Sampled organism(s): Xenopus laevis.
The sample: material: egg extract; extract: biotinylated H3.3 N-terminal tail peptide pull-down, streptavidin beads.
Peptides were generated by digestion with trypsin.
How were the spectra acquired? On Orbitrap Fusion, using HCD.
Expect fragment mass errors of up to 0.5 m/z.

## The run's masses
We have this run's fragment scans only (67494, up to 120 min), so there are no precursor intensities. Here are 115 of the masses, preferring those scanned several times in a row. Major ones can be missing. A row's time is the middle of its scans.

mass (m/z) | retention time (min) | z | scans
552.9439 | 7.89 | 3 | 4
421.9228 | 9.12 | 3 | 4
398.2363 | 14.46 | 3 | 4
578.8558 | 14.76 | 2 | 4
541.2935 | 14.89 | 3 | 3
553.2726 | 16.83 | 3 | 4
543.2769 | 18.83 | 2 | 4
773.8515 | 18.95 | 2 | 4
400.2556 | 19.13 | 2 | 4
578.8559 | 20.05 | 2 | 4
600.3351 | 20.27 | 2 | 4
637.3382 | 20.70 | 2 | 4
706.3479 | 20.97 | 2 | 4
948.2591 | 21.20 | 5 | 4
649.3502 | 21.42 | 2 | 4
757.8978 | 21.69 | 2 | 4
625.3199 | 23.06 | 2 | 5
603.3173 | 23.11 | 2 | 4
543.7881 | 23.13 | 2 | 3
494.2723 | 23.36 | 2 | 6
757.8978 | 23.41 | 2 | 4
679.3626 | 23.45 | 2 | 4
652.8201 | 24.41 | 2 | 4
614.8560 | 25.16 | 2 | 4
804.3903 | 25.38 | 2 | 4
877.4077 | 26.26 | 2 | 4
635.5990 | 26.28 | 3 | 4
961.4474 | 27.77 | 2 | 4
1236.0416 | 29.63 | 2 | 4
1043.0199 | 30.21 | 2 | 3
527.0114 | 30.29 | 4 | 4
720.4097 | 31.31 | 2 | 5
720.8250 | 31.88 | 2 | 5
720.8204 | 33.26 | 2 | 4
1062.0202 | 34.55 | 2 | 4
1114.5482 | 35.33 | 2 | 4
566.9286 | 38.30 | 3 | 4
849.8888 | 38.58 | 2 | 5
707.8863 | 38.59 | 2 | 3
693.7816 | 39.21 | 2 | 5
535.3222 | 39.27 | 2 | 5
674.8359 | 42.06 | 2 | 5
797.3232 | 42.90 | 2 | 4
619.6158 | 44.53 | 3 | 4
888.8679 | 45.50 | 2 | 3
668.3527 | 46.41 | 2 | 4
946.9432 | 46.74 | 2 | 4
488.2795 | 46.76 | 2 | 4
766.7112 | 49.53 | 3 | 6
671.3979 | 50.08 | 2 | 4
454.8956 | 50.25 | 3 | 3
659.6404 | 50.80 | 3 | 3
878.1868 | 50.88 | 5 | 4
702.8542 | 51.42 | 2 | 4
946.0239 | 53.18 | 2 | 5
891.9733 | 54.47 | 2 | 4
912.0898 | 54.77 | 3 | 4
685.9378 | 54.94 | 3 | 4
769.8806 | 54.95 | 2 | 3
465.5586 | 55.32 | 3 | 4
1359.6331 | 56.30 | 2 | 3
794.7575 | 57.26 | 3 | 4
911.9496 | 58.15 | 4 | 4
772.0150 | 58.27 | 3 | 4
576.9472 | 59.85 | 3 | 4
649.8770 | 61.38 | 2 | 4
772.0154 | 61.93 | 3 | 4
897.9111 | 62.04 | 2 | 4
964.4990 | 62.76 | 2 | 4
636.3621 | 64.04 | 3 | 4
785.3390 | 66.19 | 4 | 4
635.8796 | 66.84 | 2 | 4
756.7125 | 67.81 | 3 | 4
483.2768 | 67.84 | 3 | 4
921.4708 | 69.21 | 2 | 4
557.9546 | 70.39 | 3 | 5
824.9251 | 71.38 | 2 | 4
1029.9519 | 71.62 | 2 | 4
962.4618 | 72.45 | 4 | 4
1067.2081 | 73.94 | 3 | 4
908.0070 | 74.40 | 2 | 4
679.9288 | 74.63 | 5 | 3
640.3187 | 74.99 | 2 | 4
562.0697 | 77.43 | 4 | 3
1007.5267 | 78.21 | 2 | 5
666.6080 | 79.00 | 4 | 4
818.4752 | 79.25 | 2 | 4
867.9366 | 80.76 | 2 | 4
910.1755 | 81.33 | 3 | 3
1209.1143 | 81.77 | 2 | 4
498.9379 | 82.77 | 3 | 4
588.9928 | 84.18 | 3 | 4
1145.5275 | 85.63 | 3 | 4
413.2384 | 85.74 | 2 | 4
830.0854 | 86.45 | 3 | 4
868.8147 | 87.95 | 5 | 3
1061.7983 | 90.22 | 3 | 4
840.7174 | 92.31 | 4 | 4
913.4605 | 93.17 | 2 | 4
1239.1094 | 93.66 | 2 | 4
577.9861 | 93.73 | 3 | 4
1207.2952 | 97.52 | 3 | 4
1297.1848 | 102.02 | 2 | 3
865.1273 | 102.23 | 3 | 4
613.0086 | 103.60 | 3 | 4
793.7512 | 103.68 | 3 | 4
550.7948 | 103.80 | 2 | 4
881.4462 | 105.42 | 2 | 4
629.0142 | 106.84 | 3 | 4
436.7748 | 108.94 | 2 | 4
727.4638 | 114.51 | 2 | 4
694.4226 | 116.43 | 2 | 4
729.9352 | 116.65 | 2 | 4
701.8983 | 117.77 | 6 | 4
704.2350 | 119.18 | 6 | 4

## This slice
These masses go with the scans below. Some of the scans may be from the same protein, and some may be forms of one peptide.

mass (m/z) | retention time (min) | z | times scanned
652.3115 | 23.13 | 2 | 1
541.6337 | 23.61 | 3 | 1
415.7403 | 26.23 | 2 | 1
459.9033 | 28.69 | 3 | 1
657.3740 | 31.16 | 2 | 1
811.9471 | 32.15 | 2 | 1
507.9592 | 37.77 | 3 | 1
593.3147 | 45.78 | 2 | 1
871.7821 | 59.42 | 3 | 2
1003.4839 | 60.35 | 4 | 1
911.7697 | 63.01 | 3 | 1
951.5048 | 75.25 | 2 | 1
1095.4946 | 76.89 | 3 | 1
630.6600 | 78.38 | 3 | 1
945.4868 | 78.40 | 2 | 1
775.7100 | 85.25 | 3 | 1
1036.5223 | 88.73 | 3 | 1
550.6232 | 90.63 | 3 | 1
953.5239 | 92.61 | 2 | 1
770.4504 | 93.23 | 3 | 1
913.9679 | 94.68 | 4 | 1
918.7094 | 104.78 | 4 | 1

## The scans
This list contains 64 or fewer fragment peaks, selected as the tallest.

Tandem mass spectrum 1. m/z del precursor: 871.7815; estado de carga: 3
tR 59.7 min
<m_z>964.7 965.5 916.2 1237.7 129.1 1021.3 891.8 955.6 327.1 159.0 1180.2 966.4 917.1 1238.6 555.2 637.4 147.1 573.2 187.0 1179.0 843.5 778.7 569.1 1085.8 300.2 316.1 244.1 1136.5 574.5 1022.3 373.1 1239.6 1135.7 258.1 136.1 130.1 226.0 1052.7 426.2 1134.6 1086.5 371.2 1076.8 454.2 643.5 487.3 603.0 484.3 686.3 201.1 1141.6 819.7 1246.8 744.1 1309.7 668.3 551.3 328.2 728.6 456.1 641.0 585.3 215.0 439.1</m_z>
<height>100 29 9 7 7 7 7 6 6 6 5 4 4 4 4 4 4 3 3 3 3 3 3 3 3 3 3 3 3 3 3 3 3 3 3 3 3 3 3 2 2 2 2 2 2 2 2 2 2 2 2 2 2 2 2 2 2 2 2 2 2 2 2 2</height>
Possible peptides:
1) TGVSVEIPPSDSSSETVILRGEPEK (0.90)
From: Vigilin (hdlbp.L, A0A1L8GAR0)
Fragment matches:
129.1: y1-H2O
147.1: y1
159.0: b2
327.1: b4-H2O
373.1: y3
426.2: b5-H2O
555.2: b6-H2O
573.2: b6
686.3: b7
916.2: y17^2
964.7: y18^2
1021.3: y19^2
1085.8: y20^2
1141.6: y10

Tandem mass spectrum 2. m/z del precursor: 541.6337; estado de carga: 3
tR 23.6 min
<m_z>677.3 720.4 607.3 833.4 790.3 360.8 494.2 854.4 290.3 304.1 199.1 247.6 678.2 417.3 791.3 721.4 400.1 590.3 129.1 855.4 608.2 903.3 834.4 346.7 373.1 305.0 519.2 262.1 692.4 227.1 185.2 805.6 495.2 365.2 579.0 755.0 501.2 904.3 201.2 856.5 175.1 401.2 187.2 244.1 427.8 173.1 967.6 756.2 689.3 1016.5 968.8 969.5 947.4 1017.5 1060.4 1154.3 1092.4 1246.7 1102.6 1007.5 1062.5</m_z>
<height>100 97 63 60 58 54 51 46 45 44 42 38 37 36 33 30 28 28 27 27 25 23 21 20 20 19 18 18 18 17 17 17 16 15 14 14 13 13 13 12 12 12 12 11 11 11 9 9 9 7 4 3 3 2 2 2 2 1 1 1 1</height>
Possible peptides:
1) ARHEILLISAEQDK (0.99)
From: Vigilin (hdlbp.L, A0A1L8GAR0)
Fragment matches:
129.1: y1-H2O
244.1: y2-H2O
247.6: b4^2
262.1: y2
304.1: b5^2
360.8: b6^2
365.2: b3
373.1: y3-NH3
417.3: b7^2
494.2: b4
495.2: b4+i
501.2: y4-H2O
519.2: y4
590.3: y5 or b5-NH3
607.3: b5
608.2: b5+i
677.3: y6
678.2: y6+i
689.3: y12-H2O^2
692.4: a6
720.4: b6
721.4: b6+i
790.3: y7
791.3: y7+i
833.4: b7
834.4: b7+i
903.3: y8
904.3: y8+i
1016.5: y9
1017.5: y9+i

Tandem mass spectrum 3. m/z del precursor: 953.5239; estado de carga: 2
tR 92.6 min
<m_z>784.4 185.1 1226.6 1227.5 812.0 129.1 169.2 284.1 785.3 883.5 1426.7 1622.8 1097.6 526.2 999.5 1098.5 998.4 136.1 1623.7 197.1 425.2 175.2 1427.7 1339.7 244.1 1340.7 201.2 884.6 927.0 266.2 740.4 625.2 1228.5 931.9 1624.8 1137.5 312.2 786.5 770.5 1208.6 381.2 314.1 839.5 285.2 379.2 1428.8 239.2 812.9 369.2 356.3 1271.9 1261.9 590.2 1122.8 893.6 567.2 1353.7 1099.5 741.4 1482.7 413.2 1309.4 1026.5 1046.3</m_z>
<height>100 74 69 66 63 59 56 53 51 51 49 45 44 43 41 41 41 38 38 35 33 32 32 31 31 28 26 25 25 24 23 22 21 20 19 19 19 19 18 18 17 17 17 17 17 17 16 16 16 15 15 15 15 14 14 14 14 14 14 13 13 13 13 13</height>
Possible peptides:
1) ALVPVSIEVDVPFDLHR (0.99)
From: Vigilin (hdlbp.L, A0A1L8GAR0)
Fragment matches:
175.2: y1
185.1: b2
266.2: b3-H2O
284.1: b3
312.2: y2
381.2: b4
425.2: y3
567.2: b6
784.4: y6
785.3: y6+i
812.0: y14^2
883.5: y7
884.6: y7+i
998.4: y8
1097.6: y9
1208.6: y10-H2O
1226.6: y10
1227.5: y10+i
1339.7: y11
1340.7: y11+i
1426.7: y12
1427.7: y12+i
1622.8: y14
1623.7: y14+i

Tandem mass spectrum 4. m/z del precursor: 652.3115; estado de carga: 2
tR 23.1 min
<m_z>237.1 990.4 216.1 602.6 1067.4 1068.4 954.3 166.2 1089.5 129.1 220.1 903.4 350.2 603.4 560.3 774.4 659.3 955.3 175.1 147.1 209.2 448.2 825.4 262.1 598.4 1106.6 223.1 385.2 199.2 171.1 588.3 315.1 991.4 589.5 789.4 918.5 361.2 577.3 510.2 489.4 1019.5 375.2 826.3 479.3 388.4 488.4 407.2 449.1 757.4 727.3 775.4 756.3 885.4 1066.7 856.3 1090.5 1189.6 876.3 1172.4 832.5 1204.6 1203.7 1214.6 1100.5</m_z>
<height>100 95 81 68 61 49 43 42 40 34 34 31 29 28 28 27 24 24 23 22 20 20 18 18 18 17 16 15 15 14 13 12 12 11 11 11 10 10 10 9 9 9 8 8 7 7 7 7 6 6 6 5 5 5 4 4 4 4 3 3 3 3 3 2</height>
Possible peptides:
1) VHIEFTEGEDK (0.99)
From: Vigilin (hdlbp.L, A0A1L8GAR0)
Fragment matches:
129.1: y1-H2O
147.1: y1
209.2: a2
237.1: b2
262.1: y2
350.2: b3
448.2: y4
449.1: y4+i
479.3: b4
560.3: y5-NH3
577.3: y5
602.6: y10^2
727.3: b6
825.4: y7
826.3: y7+i
856.3: b7
885.4: a8
954.3: y8
955.3: y8+i
1067.4: y9
1068.4: y9+i
1204.6: y10

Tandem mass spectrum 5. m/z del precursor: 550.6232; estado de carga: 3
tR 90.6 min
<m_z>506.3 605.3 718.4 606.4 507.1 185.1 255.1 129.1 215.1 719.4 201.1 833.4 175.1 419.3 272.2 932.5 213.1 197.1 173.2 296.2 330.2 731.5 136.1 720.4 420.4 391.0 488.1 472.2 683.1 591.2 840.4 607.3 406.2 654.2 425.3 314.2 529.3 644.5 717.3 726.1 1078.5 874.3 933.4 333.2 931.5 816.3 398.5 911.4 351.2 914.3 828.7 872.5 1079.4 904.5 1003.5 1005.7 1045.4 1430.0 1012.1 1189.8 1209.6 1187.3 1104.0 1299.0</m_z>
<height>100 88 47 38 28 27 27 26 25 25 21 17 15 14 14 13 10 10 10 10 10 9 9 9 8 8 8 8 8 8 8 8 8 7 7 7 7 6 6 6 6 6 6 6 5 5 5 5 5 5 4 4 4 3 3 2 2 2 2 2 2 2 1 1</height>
Possible peptides:
1) EIAEEFGGVIVSFPR (0.98)
From: Vigilin (hdlbp.L, A0A1L8GAR0)
Fragment matches:
175.1: y1
215.1: a2
255.1: y2-NH3
272.2: y2
296.2: b3-H2O
314.2: b3
419.3: y3
425.3: b4-H2O
506.3: y4
507.1: y4+i
605.3: y5
606.4: y5+i
718.4: y6
833.4: b8
931.5: y9
932.5: b9
933.4: b9+i
1045.4: b10
1078.5: y10
1079.4: y10+i

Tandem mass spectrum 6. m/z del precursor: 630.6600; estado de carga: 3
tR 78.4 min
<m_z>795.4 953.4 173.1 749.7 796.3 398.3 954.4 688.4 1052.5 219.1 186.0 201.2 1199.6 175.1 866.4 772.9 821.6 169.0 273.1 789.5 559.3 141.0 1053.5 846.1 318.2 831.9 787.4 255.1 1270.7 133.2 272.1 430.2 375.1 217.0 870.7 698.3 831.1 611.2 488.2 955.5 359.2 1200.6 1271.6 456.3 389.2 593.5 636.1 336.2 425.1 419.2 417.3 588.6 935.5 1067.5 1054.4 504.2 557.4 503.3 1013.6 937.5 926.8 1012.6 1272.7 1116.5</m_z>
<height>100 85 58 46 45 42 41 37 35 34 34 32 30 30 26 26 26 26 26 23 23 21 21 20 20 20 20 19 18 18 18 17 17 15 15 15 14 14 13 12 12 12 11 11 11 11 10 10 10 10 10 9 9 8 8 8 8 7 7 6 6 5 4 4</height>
Possible peptides:
1) ANSFTVAFVSAPSWLHR (0.99)
From: Vigilin (hdlbp.L, A0A1L8GAR0)
Fragment matches:
169.0: b2-NH3
175.1: y1
186.0: b2
255.1: b3-H2O
273.1: b3
398.3: y6^2
425.1: y3
503.3: b5-H2O
611.2: y4
636.1: y11^2
698.3: y5
795.4: y6
796.3: y6+i
866.4: y7
935.5: y8-H2O
937.5: b9
953.4: y8
954.4: y8+i
1052.5: y9
1053.5: y9+i
1199.6: y10
1200.6: y10+i
1270.7: y11
1271.6: y11+i

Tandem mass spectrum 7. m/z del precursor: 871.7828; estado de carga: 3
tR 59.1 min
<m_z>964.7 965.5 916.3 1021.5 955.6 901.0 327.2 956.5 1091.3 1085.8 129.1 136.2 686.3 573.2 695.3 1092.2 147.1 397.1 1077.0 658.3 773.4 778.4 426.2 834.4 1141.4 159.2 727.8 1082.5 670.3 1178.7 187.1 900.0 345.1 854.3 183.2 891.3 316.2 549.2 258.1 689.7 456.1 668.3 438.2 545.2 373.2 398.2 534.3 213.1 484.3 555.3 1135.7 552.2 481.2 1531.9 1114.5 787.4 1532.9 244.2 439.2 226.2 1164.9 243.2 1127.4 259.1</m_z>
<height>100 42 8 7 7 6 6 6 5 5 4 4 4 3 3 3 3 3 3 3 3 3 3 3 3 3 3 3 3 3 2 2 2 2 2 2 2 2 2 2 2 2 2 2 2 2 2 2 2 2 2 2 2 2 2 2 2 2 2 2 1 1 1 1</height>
The same precursor as scan 1. Shared peaks include scan 1's b6, b7, y1, y18^2 and y20^2.
Possible peptides:
1) TGVSVEIPPSDSSSETVILRGEPEK (0.90)
From: Vigilin (hdlbp.L, A0A1L8GAR0)
Fragment matches:
129.1: y1-H2O
147.1: y1
187.1: y3^2
327.2: b4-H2O
345.1: b4
426.2: b5-H2O
573.2: b6
658.3: a7
670.3: y12-H2O^2
686.3: b7
727.8: b15-H2O^2
778.4: b16-H2O^2
955.6: y18-H2O^2
964.7: y18^2
1082.5: b11
1085.8: y20^2
1178.7: y22^2

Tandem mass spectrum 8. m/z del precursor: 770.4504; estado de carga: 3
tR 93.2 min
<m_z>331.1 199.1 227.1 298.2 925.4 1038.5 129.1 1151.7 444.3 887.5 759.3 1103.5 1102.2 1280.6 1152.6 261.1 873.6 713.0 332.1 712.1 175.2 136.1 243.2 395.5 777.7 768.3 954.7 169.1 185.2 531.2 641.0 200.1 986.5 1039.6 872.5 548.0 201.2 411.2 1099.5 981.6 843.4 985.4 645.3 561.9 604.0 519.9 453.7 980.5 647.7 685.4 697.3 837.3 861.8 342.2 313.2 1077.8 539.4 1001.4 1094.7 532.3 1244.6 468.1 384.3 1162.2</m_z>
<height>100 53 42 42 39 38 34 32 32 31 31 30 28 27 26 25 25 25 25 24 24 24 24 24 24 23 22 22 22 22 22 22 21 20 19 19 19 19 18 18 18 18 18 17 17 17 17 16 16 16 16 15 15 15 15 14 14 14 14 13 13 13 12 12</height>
Possible peptides:
1) ILAIQKELANITELEVSIPSK (0.99)
From: Vigilin (hdlbp.L, A0A1L8GAR0)
Fragment matches:
129.1: y1-H2O
199.1: a2
227.1: b2
298.2: b3
313.2: y3-H2O
331.1: y3
411.2: b4
444.3: y4
531.2: y5
539.4: b5
548.0: b10^2
759.3: y7
872.5: y8
980.5: b9
1001.4: y9
1038.5: b19^2
1094.7: b10

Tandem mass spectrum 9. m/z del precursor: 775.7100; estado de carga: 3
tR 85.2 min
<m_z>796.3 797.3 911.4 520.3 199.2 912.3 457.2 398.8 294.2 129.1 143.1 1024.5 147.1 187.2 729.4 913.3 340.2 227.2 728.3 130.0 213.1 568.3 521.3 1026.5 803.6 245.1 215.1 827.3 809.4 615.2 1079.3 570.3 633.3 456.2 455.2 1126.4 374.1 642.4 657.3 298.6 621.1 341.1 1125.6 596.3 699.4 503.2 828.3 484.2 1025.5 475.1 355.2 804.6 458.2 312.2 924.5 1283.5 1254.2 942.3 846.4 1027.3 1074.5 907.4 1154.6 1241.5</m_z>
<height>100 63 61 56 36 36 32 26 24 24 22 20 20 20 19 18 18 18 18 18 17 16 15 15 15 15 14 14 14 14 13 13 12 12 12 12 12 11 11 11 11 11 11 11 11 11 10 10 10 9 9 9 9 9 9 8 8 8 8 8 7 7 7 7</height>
Possible peptides:
1) LLTEEAAVDEETLDPNQYFK (0.99)
From: a variant or close relative of Lysine--tRNA ligase (kars1.L, A0A8J0UYY4)
Fragment matches:
129.1: y1-H2O
147.1: y1
199.2: a2
227.2: b2
294.2: y2
398.8: y6^2
456.2: y7^2
457.2: y3 or b4
568.3: b5-H2O or y4-NH3
642.4: b12-H2O^2
657.3: b6
699.4: y5
728.3: b7
796.3: y6
797.3: y6+i
809.4: b8-H2O
827.3: b8
911.4: y7
912.3: y7+i
924.5: b9-H2O
942.3: b9
1024.5: y8
1025.5: y8+i
1125.6: y9

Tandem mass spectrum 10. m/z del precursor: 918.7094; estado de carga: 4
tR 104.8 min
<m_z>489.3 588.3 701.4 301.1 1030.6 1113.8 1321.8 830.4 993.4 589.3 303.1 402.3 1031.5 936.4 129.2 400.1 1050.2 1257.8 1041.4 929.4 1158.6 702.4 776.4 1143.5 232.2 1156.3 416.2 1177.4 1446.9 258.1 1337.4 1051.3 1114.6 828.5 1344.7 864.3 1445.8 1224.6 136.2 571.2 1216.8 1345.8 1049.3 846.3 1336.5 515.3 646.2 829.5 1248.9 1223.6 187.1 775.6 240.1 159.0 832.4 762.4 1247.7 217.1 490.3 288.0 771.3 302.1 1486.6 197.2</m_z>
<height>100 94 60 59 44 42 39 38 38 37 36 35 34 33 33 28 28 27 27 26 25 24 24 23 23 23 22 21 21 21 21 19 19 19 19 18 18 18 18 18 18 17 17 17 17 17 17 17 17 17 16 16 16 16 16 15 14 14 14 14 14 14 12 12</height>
Possible peptides:
1) YHVDMSLTEFIEKYNNIQTGEQLSEIVSVAGR via the M+1 peak (0.95)
From: Lysine--tRNA ligase (kars1.L, A0A8J0UYY4)
Fragment matches:
232.2: y2
258.1: b4^2
301.1: b2
303.1: y3
400.1: b3
402.3: y4
489.3: y5
490.3: y5+i
515.3: b4
571.2: y6-NH3
588.3: y6
589.3: y6+i
646.2: b5
701.4: y7
702.4: y7+i
776.4: b19^3
830.4: y8
846.3: b7
929.4: b8-H2O
936.4: b15^2
993.4: b16^2
1030.6: y10
1031.5: y10+i
1113.8: b18^2
1158.6: y11
1223.6: b10
1224.6: y22^2
1336.5: b11
1344.7: y13
1345.8: y13+i
1445.8: y14

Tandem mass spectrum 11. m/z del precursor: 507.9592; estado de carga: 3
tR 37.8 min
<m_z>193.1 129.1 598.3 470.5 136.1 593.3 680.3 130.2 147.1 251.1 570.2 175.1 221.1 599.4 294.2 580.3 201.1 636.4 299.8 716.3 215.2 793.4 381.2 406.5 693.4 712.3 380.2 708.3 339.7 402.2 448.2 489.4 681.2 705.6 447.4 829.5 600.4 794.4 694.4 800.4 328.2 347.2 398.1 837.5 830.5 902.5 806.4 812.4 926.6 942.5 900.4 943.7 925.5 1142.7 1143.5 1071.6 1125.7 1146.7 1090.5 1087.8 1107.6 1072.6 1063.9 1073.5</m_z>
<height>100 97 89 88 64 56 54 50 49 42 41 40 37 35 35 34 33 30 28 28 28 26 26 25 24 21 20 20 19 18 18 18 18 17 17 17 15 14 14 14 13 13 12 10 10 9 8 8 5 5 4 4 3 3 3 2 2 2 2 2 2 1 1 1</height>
Possible peptides:
1) LHEAEILKQLAEK (0.99)
From: Stathmin-1-A (stmn1-a, Q09006)
Fragment matches:
129.1: y1-H2O
147.1: y1
251.1: b2
347.2: y3
380.2: b3
406.5: y7-H2O^2
470.5: y12^3
580.3: b5
636.4: y11^2
693.4: b6
694.4: b6+i
716.3: y6
806.4: b7
829.5: y7
830.5: y7+i
942.5: y8
1071.6: y9
1072.6: y9+i
1142.7: y10
1143.5: y10+i

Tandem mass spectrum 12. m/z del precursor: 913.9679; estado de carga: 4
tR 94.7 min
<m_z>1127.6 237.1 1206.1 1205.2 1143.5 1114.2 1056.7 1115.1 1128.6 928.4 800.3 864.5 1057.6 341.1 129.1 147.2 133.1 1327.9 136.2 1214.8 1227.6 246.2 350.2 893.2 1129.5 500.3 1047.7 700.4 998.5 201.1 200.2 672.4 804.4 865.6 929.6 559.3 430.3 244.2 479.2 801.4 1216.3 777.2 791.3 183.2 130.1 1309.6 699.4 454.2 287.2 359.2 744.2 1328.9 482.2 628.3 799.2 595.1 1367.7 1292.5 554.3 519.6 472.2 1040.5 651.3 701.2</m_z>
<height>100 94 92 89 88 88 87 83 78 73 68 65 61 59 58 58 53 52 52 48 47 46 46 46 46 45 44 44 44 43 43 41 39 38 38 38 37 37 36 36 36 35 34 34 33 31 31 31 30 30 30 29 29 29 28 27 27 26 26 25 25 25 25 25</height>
Against scan 4, this peptide measures about 2349.23 Da heavier. The peaks in common include scan 4's b2, b3, b4 and y1.
Possible peptides:
1) VHIEFTEGEDKISLEGPTEDVTVAQQQLEALVK (0.99)
From: Vigilin (hdlbp.L, A0A1L8GAR0)
Fragment matches:
129.1: y1-H2O
147.2: y1
237.1: b2
246.2: y2
350.2: b3
359.2: y3
430.3: y4
479.2: b4
559.3: y5
628.3: b17^3
672.4: y6
800.3: y7
801.4: y7+i
864.5: b15^2
893.2: b16^2
928.4: y8
929.6: y8+i
1056.7: y9 or b19^2
1114.2: b20^2
1127.6: y10
1128.6: y10+i
1327.9: y12
1328.9: y12+i

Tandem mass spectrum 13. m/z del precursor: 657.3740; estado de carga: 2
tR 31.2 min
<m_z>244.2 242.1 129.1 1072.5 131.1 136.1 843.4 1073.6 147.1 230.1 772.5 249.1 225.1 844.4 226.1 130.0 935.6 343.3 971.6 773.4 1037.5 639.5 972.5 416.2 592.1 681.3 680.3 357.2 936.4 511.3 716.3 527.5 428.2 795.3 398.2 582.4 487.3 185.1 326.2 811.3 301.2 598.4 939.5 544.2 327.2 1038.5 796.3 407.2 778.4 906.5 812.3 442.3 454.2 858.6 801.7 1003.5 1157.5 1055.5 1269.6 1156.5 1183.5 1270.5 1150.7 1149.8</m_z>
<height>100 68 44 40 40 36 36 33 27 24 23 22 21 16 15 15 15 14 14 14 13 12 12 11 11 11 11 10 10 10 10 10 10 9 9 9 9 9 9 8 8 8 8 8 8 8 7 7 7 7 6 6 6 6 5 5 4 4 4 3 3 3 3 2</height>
Possible peptides:
1) LQTQASASVAIPK (0.98)
From: Vigilin (hdlbp.L, A0A1L8GAR0)
Fragment matches:
129.1: y1-H2O
147.1: y1
225.1: b2-NH3
242.1: b2
244.2: y2
326.2: b3-NH3
343.3: b3 or y7^2
357.2: y3
428.2: y4
454.2: b4-NH3
527.5: y5
772.5: y8
773.4: y8+i
843.4: y9
844.4: y9+i
858.6: a9
939.5: b10-H2O
971.6: y10
1055.5: y11-NH3
1072.5: y11
1073.6: y11+i
1150.7: b12-NH3
1183.5: y12-NH3

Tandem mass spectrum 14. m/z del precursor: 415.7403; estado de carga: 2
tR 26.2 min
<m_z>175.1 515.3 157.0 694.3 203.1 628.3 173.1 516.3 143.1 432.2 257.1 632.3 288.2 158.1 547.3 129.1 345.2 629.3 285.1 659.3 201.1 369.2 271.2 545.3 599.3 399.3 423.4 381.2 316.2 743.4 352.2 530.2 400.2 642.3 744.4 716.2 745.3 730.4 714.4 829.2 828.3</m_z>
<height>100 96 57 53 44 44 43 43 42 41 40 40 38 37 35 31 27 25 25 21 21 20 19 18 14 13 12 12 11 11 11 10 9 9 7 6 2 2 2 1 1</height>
Possible peptides:
1) SDIVQLR (0.80)
From: Vigilin (hdlbp.L, A0A1L8GAR0), if the peptide is right
Fragment matches:
157.0: y1-H2O
175.1: y1
203.1: b2
271.2: y2-NH3
288.2: y2 or a3
316.2: b3
399.3: y3-NH3
515.3: y4
516.3: y4+i
628.3: y5
743.4: y6

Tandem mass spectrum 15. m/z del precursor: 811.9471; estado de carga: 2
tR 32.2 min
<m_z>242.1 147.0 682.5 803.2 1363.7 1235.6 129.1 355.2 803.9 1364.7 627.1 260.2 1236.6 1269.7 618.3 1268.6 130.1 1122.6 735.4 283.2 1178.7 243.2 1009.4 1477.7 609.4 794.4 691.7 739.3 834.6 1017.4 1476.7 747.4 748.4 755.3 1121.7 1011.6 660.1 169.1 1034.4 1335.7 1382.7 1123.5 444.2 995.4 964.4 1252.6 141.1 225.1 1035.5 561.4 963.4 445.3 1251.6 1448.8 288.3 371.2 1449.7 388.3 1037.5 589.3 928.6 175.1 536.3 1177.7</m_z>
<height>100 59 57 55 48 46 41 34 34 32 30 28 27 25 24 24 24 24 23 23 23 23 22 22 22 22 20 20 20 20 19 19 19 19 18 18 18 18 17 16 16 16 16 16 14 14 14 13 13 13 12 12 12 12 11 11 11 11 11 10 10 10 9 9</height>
Possible peptides:
1) IQIPRPEEASNQIK (0.99)
From: Vigilin (hdlbp.L, A0A1L8GAR0)
Fragment matches:
129.1: y1-H2O
147.0: y1
225.1: b2-NH3
242.1: b2
260.2: y2
355.2: b3
371.2: y3-NH3
388.3: y3
561.4: b10^2
589.3: y5
618.3: b11^2
682.5: b12^2 or y12-H2O^2
755.3: y13^2
803.2: precursor-H2O^2
803.9: precursor-NH3^2
963.4: b8
1017.4: b9-NH3
1034.4: b9
1035.5: b9+i
1121.7: b10
1235.6: b11
1236.6: b11+i
1251.6: y11-NH3
1268.6: y11
1335.7: a12
1363.7: b12
1364.7: b12+i
1448.8: a13
1476.7: b13
1477.7: b13+i

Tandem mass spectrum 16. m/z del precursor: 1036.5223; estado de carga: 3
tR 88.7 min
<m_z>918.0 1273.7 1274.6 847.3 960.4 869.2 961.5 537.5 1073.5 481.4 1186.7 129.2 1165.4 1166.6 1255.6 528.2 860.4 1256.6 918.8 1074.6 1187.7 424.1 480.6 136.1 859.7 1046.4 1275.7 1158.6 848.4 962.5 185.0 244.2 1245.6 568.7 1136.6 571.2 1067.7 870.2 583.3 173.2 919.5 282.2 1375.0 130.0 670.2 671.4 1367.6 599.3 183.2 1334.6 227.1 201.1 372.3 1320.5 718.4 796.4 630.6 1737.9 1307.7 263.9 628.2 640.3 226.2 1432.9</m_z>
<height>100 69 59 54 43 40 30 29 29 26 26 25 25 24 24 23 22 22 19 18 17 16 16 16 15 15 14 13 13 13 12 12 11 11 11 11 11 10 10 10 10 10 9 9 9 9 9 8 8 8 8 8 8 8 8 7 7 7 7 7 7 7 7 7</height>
Possible peptides: unidentified

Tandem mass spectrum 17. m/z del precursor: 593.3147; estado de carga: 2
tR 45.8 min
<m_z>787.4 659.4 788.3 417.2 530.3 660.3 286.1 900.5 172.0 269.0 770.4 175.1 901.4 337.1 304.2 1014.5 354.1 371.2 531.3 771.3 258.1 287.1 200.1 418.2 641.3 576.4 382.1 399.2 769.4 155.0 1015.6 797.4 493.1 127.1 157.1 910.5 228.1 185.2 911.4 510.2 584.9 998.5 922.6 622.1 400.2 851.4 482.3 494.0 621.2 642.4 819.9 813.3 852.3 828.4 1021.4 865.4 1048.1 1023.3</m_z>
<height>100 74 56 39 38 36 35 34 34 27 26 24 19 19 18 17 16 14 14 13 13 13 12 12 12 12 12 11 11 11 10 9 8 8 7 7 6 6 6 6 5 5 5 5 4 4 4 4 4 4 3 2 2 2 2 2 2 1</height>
Possible peptides:
1) GNNLQEILER (0.99)
From: Vigilin (hdlbp.L, A0A1L8GAR0)
Fragment matches:
155.0: b2-NH3
157.1: y1-H2O
172.0: b2
175.1: y1
258.1: a3
269.0: b3-NH3
286.1: b3
304.2: y2
371.2: a4
382.1: b4-NH3
399.2: b4
417.2: y3
418.2: y3+i
510.2: b5-NH3
530.3: y4
531.3: y4+i
641.3: y5-H2O
659.4: y5
660.3: y5+i
769.4: b7 or y6-H2O
770.4: y6-NH3
771.3: y6-NH3+i
787.4: y6
788.3: y6+i
865.4: b8-NH3
900.5: y7
901.4: y7+i
1014.5: y8
1015.6: y8+i

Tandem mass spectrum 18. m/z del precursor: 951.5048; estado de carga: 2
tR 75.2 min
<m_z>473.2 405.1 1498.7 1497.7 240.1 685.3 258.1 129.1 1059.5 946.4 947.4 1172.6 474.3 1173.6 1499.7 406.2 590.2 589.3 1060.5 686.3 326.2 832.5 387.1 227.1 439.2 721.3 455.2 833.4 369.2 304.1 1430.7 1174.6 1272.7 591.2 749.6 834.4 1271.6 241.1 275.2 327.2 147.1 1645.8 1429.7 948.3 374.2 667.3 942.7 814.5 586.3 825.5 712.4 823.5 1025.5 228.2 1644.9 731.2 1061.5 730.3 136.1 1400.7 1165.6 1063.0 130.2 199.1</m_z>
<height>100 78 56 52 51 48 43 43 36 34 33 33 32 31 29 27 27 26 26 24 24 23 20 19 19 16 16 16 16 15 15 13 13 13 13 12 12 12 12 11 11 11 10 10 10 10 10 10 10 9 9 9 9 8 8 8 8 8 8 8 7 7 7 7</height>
Possible peptides:
1) EKFPEVIINFPDPTQK (0.99)
From: Vigilin (hdlbp.L, A0A1L8GAR0)
Fragment matches:
129.1: y1-H2O
147.1: y1
240.1: b2-H2O
258.1: b2
275.2: y2
387.1: b3-H2O
405.1: b3
406.2: b3+i
455.2: y4-H2O
473.2: y4
474.3: y4+i
667.3: y6-H2O
685.3: y6
686.3: y6+i
712.4: b6-H2O
730.3: b6
749.6: y13^2
825.5: b7-H2O
832.5: y7
833.4: y7+i
942.7: precursor-H2O^2
946.4: y8
1059.5: y9
1060.5: y9+i
1172.6: y10
1271.6: y11
1400.7: y12
1429.7: b12
1497.7: y13
1644.9: y14

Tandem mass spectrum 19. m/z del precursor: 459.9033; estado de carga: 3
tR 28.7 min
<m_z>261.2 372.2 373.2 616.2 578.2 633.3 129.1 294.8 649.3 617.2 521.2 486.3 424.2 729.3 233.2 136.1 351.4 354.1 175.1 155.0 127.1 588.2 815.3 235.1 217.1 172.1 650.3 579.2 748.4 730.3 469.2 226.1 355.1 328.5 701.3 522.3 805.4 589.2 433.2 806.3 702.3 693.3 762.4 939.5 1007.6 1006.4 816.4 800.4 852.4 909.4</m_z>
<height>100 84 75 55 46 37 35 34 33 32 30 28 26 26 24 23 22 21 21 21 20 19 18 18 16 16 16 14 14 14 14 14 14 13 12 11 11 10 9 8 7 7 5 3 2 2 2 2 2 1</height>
Possible peptides:
1) AYHPFIAGPYNK (0.99)
From: Vigilin (hdlbp.L, A0A1L8GAR0)
Fragment matches:
129.1: y1-H2O
136.1: imm. Y
217.1: b2-H2O
235.1: b2
261.2: y2
354.1: b3-H2O
372.2: b3
424.2: y3
469.2: b4
521.2: y4
522.3: y4+i
578.2: y5
579.2: y5+i
588.2: a5
616.2: b5 or b11^2
649.3: y6
650.3: y6+i
729.3: b6
730.3: b6+i
762.4: y7
800.4: b7
909.4: y8
1006.4: y9

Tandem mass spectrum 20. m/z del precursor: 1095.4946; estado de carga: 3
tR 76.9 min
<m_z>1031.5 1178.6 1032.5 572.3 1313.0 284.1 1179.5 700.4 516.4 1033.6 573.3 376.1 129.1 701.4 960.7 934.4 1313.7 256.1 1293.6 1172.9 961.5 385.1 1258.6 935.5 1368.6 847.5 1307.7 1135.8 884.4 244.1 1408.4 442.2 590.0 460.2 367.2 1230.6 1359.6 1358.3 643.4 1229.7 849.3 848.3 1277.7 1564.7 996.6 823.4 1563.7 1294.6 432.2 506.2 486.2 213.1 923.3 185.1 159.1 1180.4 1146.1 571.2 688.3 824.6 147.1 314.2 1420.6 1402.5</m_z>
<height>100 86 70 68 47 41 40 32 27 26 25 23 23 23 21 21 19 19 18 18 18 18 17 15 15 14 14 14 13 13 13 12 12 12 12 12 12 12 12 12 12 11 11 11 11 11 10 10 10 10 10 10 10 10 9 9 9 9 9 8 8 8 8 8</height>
Possible peptides:
1) DAPWTTGSNEKAPDMSSSEDFPSFGAPVTQK (0.90)
From: Vigilin (hdlbp.L, A0A1L8GAR0)
Fragment matches:
129.1: y1-H2O
147.1: y1
159.1: imm. W
256.1: a3
284.1: b3
376.1: y3
516.4: y10^2
571.2: b5
572.3: y5
573.3: y5+i
590.0: y11^2
643.4: y6
700.4: y7
847.5: y8
934.4: y9
935.5: y9+i
996.6: b19^2
1031.5: y10
1032.5: y10+i
1178.6: y11
1179.5: y11+i
1230.6: a12
1258.6: b12
1293.6: y12
1294.6: y12+i
1313.0: b25-H2O^2 or b25-NH3^2
1408.4: y27^2

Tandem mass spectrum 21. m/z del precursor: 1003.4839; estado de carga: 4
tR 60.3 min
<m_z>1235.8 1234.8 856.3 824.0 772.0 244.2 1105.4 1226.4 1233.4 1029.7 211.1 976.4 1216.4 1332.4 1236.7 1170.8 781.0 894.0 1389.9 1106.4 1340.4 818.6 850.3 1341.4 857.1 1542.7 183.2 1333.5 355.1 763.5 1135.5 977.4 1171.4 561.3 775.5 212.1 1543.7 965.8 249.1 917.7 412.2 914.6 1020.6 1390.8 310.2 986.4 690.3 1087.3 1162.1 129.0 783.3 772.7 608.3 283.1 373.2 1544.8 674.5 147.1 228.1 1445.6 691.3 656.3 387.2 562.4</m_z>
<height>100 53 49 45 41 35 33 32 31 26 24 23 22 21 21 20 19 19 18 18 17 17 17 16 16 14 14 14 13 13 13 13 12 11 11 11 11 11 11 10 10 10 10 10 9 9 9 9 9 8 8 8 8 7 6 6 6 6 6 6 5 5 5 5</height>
Possible peptides:
1) EFGVQIKFPDREEKPEGAPNAEPLVQENGDEGMEPK (0.99)
From: Vigilin (hdlbp.L, A0A1L8GAR0)
Fragment matches:
129.0: y1-H2O
147.1: y1
244.2: y2
249.1: a2
355.1: y3-H2O
373.2: y3
561.3: y5 or b5
608.3: y11-H2O^2
656.3: b6-H2O
674.5: b6
690.3: y6
772.0: y14^2
781.0: b21^3
824.0: b22^3
894.0: b24^3
965.8: b16^2
976.4: y9
1020.6: b18-H2O^2
1029.7: b18^2
1105.4: y10
1106.4: y10+i
1135.5: b20^2
1170.8: b21^2
1216.4: y11-NH3
1233.4: y11
1234.8: b22^2
1332.4: y12
1333.5: y12+i
1340.4: b24^2
1389.9: b25^2
1445.6: y13
1542.7: y14
1543.7: y14+i

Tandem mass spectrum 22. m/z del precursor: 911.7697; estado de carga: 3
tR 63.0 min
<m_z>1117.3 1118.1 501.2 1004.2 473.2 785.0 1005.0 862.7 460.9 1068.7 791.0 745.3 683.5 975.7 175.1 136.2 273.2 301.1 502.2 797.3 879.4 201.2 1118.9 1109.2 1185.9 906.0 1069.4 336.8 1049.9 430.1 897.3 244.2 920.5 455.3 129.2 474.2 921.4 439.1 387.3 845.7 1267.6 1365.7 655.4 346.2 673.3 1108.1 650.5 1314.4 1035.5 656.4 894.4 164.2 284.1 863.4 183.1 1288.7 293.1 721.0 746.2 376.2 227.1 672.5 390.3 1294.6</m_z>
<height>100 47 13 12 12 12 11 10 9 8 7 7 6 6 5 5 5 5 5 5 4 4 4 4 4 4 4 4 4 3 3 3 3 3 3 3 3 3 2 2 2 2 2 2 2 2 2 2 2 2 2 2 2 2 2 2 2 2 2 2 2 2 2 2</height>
Possible peptides:
1) VTYHPEGPEGPEYEIDFTPPFRR (0.99)
From: Lysine--tRNA ligase (kars1.L, A0A8J0UYY4)
Fragment matches:
136.2: imm. Y
175.1: y1
201.2: b2
336.8: y5^2
346.2: b3-H2O
387.3: y6^2
460.9: y7^2
473.2: a4
501.2: b4
502.2: b4+i
655.4: y5-NH3
862.7: y14^2
906.0: precursor-H2O^3
920.5: y7
975.7: y16^2
1004.2: y17^2
1035.5: y8
1068.7: y18^2
1117.3: y19^2
1185.9: y20^2

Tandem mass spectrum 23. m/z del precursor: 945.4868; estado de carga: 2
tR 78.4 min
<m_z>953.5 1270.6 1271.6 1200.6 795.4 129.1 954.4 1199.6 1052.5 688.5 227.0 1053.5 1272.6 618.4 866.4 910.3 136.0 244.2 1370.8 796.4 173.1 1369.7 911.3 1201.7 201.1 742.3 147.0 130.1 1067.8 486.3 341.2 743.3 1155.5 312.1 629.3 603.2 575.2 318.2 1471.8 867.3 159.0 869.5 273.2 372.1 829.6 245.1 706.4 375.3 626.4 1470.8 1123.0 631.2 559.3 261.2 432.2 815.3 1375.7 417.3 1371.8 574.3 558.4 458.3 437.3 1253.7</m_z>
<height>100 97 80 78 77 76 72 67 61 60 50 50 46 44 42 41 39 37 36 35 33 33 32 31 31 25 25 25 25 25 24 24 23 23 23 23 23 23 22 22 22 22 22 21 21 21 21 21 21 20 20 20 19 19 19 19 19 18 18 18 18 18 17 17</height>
The same neutral mass as scan 6, at another charge and at about the same time. Shared peaks include scan 6's b3, y6, y7, y8, y9, y10 and y11.
Possible peptides:
1) ANSFTVAFVSAPSWLHR (0.99)
From: Vigilin (hdlbp.L, A0A1L8GAR0)
Fragment matches:
159.0: imm. W
273.2: b3
312.1: y2
603.2: b6-NH3
795.4: y6
796.4: y6+i
866.4: y7
867.3: y7+i
910.3: y16^2
953.5: y8
954.4: y8+i
1052.5: y9
1053.5: y9+i
1199.6: y10
1253.7: y11-NH3
1270.6: y11
1271.6: y11+i
1369.7: y12
1470.8: y13
1471.8: y13+i

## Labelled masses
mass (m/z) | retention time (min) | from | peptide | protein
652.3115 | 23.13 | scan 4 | VHIEFTEGEDK | hdlbp.L
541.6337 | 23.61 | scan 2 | ARHEILLISAEQDK | hdlbp.L
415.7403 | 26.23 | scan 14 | SDIVQLR (uncertain) | hdlbp.L, if the peptide is right
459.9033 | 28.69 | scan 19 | AYHPFIAGPYNK | hdlbp.L
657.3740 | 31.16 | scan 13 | LQTQASASVAIPK | hdlbp.L
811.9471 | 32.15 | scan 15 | IQIPRPEEASNQIK | hdlbp.L
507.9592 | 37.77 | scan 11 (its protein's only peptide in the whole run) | LHEAEILKQLAEK | stmn1-a (rests on one peptide)
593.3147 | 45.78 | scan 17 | GNNLQEILER | hdlbp.L
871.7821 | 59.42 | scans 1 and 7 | TGVSVEIPPSDSSSETVILRGEPEK | hdlbp.L
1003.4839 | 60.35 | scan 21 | EFGVQIKFPDREEKPEGAPNAEPLVQENGDEGMEPK | hdlbp.L
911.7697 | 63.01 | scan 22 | VTYHPEGPEGPEYEIDFTPPFRR | kars1.L
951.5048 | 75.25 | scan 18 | EKFPEVIINFPDPTQK | hdlbp.L
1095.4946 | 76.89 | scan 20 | DAPWTTGSNEKAPDMSSSEDFPSFGAPVTQK | hdlbp.L
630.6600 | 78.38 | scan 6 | ANSFTVAFVSAPSWLHR | hdlbp.L
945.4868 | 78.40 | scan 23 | ANSFTVAFVSAPSWLHR | hdlbp.L
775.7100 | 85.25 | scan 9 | LLTEEAAVDEETLDPNQYFK | a variant or close relative of kars1.L
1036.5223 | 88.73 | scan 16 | unlabelled | -
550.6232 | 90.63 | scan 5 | EIAEEFGGVIVSFPR | hdlbp.L
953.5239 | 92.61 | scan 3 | ALVPVSIEVDVPFDLHR | hdlbp.L
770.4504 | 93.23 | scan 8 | ILAIQKELANITELEVSIPSK | hdlbp.L
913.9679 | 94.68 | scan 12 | VHIEFTEGEDKISLEGPTEDVTVAQQQLEALVK | hdlbp.L
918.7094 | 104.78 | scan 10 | YHVDMSLTEFIEKYNNIQTGEQLSEIVSVAGR via the M+1 peak | kars1.L

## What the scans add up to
- Scans 1, 2, 3, 4, 5, 6, 7, 8, 12, 13, 15, 17, 18, 19, 20, 21 and 23: 15 peptides of Vigilin (hdlbp.L, A0A1L8GAR0). These scans cover residues 146-158, 183-196, 207-220, 231-242, 314-348, 360-376, 396-428, 534-549, 642-662, 824-838, 901-936, 967-983 and 1227-1257 of its 1281 residues. Scan 14 may belong here too.
- Scans 9, 10 and 22: 3 peptides of Lysine--tRNA ligase (kars1.L, A0A8J0UYY4) or of its close relatives.